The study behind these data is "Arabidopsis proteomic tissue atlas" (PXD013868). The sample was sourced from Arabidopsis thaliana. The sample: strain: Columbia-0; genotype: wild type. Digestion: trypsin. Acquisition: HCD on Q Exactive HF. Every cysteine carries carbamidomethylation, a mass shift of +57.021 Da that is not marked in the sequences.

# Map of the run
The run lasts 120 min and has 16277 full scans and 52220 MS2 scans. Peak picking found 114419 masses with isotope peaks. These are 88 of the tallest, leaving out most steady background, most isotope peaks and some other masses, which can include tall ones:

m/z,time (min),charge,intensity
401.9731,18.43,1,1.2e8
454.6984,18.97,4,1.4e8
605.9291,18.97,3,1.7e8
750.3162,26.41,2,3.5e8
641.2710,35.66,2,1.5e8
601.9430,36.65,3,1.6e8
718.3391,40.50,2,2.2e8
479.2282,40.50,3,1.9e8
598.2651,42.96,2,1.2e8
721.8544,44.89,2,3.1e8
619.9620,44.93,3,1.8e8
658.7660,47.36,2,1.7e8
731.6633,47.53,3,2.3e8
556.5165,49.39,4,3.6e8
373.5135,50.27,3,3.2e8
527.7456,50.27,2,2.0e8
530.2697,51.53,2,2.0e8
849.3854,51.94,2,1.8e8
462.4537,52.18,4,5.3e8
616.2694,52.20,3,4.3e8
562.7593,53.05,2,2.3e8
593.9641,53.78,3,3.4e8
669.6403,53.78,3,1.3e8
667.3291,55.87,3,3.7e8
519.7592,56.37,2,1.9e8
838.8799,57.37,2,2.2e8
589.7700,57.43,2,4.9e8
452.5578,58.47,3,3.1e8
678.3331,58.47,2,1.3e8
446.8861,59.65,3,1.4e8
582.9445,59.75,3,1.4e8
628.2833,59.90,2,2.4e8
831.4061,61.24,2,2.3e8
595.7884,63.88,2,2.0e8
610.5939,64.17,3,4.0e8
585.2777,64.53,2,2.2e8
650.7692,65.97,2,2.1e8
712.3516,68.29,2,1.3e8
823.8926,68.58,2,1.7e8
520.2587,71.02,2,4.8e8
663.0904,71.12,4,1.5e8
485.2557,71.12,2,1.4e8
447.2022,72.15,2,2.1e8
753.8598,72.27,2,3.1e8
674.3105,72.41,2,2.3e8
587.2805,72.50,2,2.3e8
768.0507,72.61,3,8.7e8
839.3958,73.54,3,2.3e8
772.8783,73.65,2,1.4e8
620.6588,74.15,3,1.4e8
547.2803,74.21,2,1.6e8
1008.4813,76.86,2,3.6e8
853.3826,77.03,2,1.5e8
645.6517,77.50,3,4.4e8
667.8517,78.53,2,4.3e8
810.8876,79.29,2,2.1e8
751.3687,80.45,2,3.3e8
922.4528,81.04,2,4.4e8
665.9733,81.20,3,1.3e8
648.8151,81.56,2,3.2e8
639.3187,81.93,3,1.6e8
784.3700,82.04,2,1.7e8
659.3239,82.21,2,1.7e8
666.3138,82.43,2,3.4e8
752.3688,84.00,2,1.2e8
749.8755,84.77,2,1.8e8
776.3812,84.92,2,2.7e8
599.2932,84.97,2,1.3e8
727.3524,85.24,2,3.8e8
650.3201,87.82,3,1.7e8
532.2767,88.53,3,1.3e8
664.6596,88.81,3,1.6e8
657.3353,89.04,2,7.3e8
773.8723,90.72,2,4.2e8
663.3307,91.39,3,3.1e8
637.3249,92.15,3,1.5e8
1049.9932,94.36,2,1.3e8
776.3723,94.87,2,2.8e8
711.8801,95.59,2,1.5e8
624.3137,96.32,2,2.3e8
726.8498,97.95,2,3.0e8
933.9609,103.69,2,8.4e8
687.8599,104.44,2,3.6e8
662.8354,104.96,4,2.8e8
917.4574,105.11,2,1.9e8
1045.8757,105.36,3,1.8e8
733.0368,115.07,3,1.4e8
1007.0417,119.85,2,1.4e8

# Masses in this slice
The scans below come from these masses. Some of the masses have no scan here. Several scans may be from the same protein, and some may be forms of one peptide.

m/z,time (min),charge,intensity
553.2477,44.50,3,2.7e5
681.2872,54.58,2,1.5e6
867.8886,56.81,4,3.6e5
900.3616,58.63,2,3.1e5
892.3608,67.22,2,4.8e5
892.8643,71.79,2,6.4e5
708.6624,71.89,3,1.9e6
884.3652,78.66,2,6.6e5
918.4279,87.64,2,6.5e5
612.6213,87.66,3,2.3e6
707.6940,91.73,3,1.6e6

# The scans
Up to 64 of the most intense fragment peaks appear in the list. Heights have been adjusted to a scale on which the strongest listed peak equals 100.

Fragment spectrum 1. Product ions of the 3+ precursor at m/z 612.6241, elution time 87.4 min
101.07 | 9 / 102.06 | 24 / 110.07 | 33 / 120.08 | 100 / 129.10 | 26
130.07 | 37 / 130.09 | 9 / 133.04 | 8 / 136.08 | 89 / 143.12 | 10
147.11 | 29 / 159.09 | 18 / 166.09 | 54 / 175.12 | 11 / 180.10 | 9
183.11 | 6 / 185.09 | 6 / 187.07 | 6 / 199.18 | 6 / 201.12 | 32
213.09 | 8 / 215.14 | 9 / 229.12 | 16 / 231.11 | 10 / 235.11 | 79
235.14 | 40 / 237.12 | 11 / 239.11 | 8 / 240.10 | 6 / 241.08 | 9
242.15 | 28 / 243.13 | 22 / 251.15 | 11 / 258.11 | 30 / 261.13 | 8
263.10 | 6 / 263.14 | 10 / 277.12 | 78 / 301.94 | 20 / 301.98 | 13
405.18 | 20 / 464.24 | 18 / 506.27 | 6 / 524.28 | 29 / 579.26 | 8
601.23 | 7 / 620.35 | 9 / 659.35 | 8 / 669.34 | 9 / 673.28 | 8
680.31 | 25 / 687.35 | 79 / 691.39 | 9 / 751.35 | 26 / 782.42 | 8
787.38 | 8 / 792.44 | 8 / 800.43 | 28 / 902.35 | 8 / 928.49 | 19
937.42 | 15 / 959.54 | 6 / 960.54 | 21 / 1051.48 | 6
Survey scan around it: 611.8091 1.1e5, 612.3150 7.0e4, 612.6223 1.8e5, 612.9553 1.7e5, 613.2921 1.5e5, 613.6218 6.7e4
Assigned peaks: 102.06 E immonium; 110.07 H immonium; 120.08 F immonium; 129.10 y1-H2O; 130.09 y1-NH3; 133.04 C(cam) immonium; 147.11 y1; 180.10 y3-H2O 2+; 235.11 a2; 240.10 internal GEA-H2O; 258.11 internal GEA; 263.10 b2; 464.24 y4; 579.26 y5; 673.28 b5; 680.31 y6; 751.35 y7; 787.38 y14 2+; 937.42 y9
What it could be:
#1 DFCLHLLGEATDSTEK | 99%
Source protein: ASCH domain-containing protein (At3g03320, A0A654F3P9)

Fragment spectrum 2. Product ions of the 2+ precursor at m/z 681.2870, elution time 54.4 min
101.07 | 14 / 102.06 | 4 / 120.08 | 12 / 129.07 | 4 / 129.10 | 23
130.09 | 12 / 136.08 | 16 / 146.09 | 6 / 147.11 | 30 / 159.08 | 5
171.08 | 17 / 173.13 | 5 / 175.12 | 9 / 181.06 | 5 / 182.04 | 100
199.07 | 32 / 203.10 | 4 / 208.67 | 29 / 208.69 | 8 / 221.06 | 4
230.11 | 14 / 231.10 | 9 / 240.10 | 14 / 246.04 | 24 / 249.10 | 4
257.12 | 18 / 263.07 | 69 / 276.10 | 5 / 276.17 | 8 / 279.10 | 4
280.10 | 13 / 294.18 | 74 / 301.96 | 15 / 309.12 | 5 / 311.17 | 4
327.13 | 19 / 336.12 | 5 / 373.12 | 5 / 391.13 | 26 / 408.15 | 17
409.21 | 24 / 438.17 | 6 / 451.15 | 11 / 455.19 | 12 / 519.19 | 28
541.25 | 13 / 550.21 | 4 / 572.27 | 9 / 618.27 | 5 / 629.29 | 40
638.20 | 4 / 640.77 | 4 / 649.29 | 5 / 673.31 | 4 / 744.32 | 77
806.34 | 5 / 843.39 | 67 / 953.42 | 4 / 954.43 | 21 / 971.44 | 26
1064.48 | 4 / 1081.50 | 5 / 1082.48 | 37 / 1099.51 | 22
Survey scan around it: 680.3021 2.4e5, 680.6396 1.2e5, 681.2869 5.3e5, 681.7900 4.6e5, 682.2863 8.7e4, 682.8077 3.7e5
Assigned peaks: 101.07 Q immonium; 120.08 F immonium; 129.10 y1-H2O; 130.09 y1-NH3; 136.08 Y immonium; 147.11 y1; 199.07 b2-CH4SO; 257.12 internal QQ; 263.07 b2; 276.10 internal M(+15.99)Q; 276.17 y2-H2O; 279.10 internal YD; 294.18 y2; 327.13 b3-CH4SO; 336.12 internal DGY; 373.12 b3-H2O; 391.13 b3; 409.21 y3; 451.15 internal DGYD; 455.19 b4-CH4SO; 519.19 b4; 541.25 y9-H2O 2+; 572.27 y4; 629.29 y5; 649.29 precursor-CH4SO 2+; 744.32 y6; 843.39 y7; 954.43 y8-NH3; 971.44 y8; 1081.50 y9-H2O; 1082.48 y9-NH3; 1099.51 y9
What it could be:
#1 DM(+15.99)QQVDGYDFK | 99%
Source protein: Protein kinase superfamily protein (At1g23700, A0A1P8AML6)

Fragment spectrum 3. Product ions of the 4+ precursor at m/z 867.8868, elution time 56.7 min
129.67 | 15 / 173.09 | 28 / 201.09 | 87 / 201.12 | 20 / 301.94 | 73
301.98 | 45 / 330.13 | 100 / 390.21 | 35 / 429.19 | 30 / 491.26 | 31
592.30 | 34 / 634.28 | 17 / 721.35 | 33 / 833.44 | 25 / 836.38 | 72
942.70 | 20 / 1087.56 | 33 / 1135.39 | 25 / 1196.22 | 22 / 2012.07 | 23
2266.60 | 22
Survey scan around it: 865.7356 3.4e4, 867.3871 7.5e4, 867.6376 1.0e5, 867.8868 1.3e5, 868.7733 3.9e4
Assigned peaks: 390.21 y3; 491.26 y4; 592.30 y5; 721.35 y6; 833.44 b8; 836.38 y7
What it could be:
#1 RANSVFGTVSVAPHTDNDTTTDDNDDETTTNR picked at isotope +2 | 45%
#2 RANSVFGTVSVAPHTDN(+0.98)DTTTDDNDDETTTNR picked at isotope +1 | 5%
Deamidation and a 13C precursor both add about 1 Da.
Source protein: Phosphatidylinositol 4-phosphate 5-kinase 5 (PIP5K5, Q9SLG9), if the peptide is right

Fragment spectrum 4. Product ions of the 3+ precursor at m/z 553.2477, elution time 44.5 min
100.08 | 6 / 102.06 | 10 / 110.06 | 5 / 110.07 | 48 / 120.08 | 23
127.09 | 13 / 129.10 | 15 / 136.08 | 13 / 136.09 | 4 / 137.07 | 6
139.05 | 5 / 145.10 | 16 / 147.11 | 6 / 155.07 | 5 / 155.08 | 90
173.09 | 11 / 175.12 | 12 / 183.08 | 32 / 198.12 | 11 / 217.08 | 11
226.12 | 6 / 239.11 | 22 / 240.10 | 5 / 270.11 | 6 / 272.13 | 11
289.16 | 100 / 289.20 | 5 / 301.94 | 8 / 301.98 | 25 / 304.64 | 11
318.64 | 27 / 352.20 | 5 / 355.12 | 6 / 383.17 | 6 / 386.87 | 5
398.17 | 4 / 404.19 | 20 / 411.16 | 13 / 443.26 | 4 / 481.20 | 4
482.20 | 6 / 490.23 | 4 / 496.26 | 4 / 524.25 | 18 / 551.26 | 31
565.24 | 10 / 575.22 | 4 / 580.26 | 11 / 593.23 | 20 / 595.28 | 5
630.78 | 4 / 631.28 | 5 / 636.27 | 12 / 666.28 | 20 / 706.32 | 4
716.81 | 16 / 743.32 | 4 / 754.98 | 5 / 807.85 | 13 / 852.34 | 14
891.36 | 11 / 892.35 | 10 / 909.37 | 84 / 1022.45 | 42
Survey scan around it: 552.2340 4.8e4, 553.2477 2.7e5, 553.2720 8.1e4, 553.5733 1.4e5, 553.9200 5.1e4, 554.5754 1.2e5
Assigned peaks: 102.06 E immonium; 175.12 y1; 198.12 a2; 226.12 b2; 272.13 y2-NH3; 289.16 y2; 716.81 y12 2+
What it could be:
#1 QPQDEADELVDENR | 30%
Source protein: Reverse transcriptase domain-containing protein (AXX17_At2g08070, A0A178VMN0), if the peptide is right

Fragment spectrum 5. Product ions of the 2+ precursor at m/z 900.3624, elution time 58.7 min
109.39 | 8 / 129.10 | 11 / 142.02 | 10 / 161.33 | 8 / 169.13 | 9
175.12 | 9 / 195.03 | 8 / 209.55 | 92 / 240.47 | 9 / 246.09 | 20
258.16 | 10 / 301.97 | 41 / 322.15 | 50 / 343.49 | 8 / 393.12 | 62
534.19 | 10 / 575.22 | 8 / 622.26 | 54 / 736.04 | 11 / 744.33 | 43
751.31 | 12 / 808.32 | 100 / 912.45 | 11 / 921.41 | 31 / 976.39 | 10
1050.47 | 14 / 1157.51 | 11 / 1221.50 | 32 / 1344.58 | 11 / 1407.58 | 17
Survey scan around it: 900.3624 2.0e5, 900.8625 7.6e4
Assigned peaks: 175.12 y1; 246.09 b2; 258.16 y2-CH4SO; 322.15 y2; 393.12 b3; 622.26 y6; 744.33 y8-CH4SO; 751.31 y7; 808.32 y8; 921.41 y9; 1050.47 y10; 1157.51 y12-CH4SO; 1221.50 y12; 1407.58 y13
What it could be:
#1 MNM(+15.99)WGNEIGEGGADM(+15.99)R | 98%
Source protein: Phosphatidylinositol 4-phosphate 5-kinase 5 (PIP5K5, Q9SLG9)

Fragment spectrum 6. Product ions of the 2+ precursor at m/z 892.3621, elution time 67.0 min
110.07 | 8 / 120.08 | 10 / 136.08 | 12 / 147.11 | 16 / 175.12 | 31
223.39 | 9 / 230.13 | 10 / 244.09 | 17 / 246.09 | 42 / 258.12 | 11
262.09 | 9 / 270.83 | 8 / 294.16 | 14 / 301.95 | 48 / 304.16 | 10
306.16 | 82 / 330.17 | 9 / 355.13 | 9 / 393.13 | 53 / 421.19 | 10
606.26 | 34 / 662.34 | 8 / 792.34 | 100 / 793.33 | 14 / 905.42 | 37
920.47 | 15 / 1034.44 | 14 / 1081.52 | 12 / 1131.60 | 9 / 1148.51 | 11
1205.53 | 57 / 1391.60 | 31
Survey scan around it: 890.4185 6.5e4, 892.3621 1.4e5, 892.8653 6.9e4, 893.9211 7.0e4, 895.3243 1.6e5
Against scan 5, this peptide measures about 16.00 Da lighter. The peaks in common include scan 5's b2, b3 and y1. Shifted by that mass: scan 5's y2 to 306.16, y6 to 606.26, y8 to 792.34, y9 to 905.42, y10 to 1034.44.
Assigned peaks: 175.12 y1; 244.09 internal NE; 246.09 b2; 262.09 internal NM(+15.99); 306.16 y2; 393.13 b3; 421.19 y3; 606.26 y6; 792.34 y8; 905.42 y9; 1034.44 y10; 1148.51 y11; 1205.53 y12; 1391.60 y13
What it could be:
#1 MNM(+15.99)WGNEIGEGGADMR | 85%
#2 M(+15.99)NMWGNEIGEGGADMR | 10%
Same sequence; the site is what is uncertain.
Source protein: Phosphatidylinositol 4-phosphate 5-kinase 5 (PIP5K5, Q9SLG9)

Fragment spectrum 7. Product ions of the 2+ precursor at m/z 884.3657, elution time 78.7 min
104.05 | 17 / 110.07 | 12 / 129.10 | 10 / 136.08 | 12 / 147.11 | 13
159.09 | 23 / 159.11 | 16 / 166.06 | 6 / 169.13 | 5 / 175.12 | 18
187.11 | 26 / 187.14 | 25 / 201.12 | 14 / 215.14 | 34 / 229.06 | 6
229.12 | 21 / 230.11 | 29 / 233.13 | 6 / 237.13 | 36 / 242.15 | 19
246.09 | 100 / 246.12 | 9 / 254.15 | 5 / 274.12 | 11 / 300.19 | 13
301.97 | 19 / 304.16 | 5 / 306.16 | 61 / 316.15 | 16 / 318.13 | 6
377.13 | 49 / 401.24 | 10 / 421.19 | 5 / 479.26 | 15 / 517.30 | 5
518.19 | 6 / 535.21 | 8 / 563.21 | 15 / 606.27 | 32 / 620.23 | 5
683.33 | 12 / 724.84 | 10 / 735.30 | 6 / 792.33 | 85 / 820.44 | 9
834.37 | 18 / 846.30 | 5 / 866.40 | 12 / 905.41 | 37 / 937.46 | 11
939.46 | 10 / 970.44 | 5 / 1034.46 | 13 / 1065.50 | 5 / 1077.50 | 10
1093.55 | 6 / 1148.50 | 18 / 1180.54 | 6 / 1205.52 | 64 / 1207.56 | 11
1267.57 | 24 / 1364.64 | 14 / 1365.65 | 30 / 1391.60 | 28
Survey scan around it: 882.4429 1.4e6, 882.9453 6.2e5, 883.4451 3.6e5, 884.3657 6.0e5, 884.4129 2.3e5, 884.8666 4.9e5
Relative to scan 6, this peptide measures about 15.99 Da lighter. Recurring here: scan 6's y3, y6, y8, y9, y10, y11, y12 and y13. Moved by the same mass: scan 6's b3 to 377.13.
Assigned peaks: 104.05 M immonium; 159.09 W immonium; 175.12 y1; 229.06 b2-NH3; 246.09 b2; 306.16 y2; 318.13 internal MW; 377.13 b3; 421.19 y3; 563.21 b4; 606.27 y6; 620.23 b5; 735.30 y7; 792.33 y8; 846.30 b7-NH3; 905.41 y9; 1034.46 y10; 1148.50 y11; 1205.52 y12; 1391.60 y13
What it could be:
#1 MNMWGNEIGEGGADMR | 99%
Source protein: Phosphatidylinositol 4-phosphate 5-kinase 5 (PIP5K5, Q9SLG9)

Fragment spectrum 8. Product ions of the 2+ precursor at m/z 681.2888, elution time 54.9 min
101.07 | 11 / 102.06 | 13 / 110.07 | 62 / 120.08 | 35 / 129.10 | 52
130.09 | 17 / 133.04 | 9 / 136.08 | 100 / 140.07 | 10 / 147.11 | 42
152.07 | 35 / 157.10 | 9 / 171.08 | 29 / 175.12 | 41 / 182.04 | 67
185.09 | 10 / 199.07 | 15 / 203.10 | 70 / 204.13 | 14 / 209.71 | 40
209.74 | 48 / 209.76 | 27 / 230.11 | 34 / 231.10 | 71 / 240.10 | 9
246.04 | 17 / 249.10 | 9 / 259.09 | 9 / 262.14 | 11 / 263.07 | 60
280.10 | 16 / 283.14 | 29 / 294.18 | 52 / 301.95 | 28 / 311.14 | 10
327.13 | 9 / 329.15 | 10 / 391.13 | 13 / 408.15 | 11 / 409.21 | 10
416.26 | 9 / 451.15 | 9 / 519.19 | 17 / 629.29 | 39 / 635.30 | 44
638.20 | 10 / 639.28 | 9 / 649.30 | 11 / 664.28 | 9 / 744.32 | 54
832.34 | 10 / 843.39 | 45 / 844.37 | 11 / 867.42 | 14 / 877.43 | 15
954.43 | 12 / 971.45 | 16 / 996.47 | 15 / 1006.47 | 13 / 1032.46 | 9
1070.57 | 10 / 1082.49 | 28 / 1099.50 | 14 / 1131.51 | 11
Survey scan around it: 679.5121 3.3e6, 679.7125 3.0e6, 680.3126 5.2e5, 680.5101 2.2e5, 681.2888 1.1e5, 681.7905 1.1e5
Same precursor as scan 2. Recurring here: scan 2's y1, y2, y3, y5, y6, y7, y8 and y9.
Assigned peaks: 101.07 Q immonium; 120.08 F immonium; 129.10 y1-H2O; 130.09 y1-NH3; 136.08 Y immonium; 147.11 y1; 199.07 b2-CH4SO; 263.07 b2; 294.18 y2; 327.13 b3-CH4SO; 391.13 b3; 409.21 y3; 451.15 internal DGYD; 519.19 b4; 629.29 y5; 744.32 y6; 843.39 y7; 954.43 y8-NH3; 971.45 y8; 1099.50 y9
What it could be:
#1 DM(+15.99)QQVDGYDFK | 99%
Source protein: Protein kinase superfamily protein (At1g23700, A0A1P8AML6)

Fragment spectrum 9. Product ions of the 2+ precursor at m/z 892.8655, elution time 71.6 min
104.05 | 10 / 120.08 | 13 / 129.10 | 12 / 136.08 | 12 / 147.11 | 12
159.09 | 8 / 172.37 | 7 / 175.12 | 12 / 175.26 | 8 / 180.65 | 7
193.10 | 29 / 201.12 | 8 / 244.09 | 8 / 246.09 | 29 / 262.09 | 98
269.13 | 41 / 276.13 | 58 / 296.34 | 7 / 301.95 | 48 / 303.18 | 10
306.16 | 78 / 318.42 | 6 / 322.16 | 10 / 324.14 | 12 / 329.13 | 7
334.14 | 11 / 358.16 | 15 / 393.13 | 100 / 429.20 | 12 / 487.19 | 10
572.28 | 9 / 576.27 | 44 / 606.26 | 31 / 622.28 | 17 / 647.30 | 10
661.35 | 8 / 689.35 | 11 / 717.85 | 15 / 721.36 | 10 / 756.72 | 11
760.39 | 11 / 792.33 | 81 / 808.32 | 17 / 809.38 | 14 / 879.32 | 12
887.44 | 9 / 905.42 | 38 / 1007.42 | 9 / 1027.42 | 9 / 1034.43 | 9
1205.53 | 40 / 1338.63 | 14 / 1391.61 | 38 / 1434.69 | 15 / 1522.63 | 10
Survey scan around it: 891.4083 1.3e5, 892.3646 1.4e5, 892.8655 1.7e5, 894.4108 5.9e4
Assigned peaks: 104.05 M immonium; 159.09 W immonium; 175.12 y1; 244.09 internal NE; 246.09 internal NM; 262.09 b2; 306.16 y2; 329.13 b3-CH4SO; 393.13 b3; 429.20 internal EIGE; 606.26 y6; 792.33 y8; 879.32 b7; 905.42 y9; 1205.53 y12; 1391.61 y13; 1522.63 y14
What it could be:
#1 M(+15.99)NMWGNEIGEGGADMR picked at isotope +1 | 80%
#2 MNM(+15.99)WGNEIGEGGADMR picked at isotope +1 | 20%
Same sequence; the site is what is uncertain.
Source protein: Phosphatidylinositol 4-phosphate 5-kinase 5 (PIP5K5, Q9SLG9)

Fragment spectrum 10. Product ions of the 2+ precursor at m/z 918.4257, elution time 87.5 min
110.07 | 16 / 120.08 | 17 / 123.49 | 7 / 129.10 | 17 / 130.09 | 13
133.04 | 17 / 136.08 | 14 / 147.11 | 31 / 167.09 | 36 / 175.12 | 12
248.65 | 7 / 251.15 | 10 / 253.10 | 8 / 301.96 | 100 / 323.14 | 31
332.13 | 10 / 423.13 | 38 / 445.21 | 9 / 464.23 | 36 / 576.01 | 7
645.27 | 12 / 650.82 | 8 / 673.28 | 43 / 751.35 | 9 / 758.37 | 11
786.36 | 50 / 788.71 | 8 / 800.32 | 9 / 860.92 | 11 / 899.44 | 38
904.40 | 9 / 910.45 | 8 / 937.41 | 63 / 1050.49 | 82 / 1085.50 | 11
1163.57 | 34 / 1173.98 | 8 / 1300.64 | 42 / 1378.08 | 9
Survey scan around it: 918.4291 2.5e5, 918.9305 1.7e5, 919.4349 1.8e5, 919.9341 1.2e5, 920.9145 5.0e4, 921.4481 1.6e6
Same neutral mass as scan 1, at another charge and at about the same time. The peaks in common include scan 1's b5, y1, y4, y7 and y9.
Assigned peaks: 110.07 H immonium; 120.08 F immonium; 129.10 y1-H2O; 130.09 y1-NH3; 133.04 C(cam) immonium; 147.11 y1; 251.15 internal LH; 423.13 b3; 464.23 y4; 645.27 a5; 650.82 y12 2+; 673.28 b5; 751.35 y7; 786.36 b6; 860.92 y15 2+; 899.44 b7; 937.41 y9; 1050.49 y10; 1085.50 b9; 1163.57 y11; 1300.64 y12
What it could be:
#1 DFCLHLLGEATDSTEK | 99%
Source protein: ASCH domain-containing protein (At3g03320, A0A654F3P9)

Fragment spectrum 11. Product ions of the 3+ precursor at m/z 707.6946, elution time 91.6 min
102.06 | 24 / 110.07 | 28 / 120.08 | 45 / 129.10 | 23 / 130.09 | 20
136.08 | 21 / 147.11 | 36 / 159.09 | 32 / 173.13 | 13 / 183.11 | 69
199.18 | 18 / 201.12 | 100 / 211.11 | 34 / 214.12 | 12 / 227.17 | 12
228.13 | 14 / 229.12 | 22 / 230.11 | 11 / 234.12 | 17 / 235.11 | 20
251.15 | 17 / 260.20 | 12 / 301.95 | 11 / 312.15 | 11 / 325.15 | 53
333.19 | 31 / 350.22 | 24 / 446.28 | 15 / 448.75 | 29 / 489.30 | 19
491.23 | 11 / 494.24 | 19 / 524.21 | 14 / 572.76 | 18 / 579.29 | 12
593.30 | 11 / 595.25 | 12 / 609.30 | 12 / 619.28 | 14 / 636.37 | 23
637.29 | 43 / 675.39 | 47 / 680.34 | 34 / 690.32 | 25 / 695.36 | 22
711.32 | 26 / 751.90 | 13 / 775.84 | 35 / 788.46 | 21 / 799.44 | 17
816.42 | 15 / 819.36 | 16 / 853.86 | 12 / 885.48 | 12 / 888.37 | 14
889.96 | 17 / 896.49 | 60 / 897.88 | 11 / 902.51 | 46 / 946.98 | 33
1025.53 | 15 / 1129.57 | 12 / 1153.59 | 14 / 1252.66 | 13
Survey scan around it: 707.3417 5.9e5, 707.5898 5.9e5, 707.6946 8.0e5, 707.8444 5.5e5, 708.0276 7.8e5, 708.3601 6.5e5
Assigned peaks: 102.06 a1; 110.07 H immonium; 120.08 F immonium; 129.10 y1-H2O; 130.09 y1-NH3; 136.08 Y immonium; 147.11 y1; 201.12 a2; 211.11 b2-H2O; 214.12 internal VN; 228.13 internal VQ; 229.12 b2; 230.11 internal TQ; 251.15 internal LH; 260.20 y2; 325.15 b3-H2O; 350.22 internal LHV; 448.75 y7 2+; 489.30 y4; 494.24 internal HVQE; 619.28 b5; 636.37 y5; 695.36 y11 2+; 751.90 y12 2+; 799.44 y6; 816.42 y13 2+; 889.96 y14 2+; 896.49 y7; 946.98 y15 2+; 1025.53 y8; 1153.59 y9; 1252.66 y10
What it could be:
#1 EVNFELHVQEPYFTQLK | 99%
Source protein: ASCH domain-containing protein (At3g03320, A0A654F3P9)

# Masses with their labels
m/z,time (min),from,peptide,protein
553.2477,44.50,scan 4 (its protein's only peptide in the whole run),QPQDEADELVDENR (only a guess),"Reverse transcriptase domain-containing protein (A0A178VMN0), if the peptide is right (rests on one peptide)"
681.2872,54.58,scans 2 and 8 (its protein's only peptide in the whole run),DM(+15.99)QQVDGYDFK,Protein kinase superfamily protein (A0A1P8AML6) (rests on one peptide)
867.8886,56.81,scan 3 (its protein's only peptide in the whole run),RANSVFGTVSVAPHTDNDTTTDDNDDETTTNR picked at isotope +2 (only a guess),"PIP5K5, if the peptide is right (rests on one peptide)"
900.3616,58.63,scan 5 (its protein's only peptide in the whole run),MNM(+15.99)WGNEIGEGGADM(+15.99)R,PIP5K5 (rests on one peptide)
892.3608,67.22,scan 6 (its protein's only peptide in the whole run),MNM(+15.99)WGNEIGEGGADMR (site uncertain),PIP5K5 (rests on one peptide)
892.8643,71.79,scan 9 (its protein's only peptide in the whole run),M(+15.99)NMWGNEIGEGGADMR picked at isotope +1 (site uncertain),PIP5K5 (rests on one peptide)
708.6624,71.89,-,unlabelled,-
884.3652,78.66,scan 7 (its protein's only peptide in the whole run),MNMWGNEIGEGGADMR,PIP5K5 (rests on one peptide)
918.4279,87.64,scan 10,DFCLHLLGEATDSTEK,ASCH domain-containing protein (A0A654F3P9)
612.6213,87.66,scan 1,DFCLHLLGEATDSTEK,ASCH domain-containing protein (A0A654F3P9)
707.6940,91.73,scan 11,EVNFELHVQEPYFTQLK,ASCH domain-containing protein (A0A654F3P9)

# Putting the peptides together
- Scans 1, 10 and 11: 2 peptides of ASCH domain-containing protein (At3g03320, A0A654F3P9). These scans cover residues 44-59 and 104-120 of its 244 residues.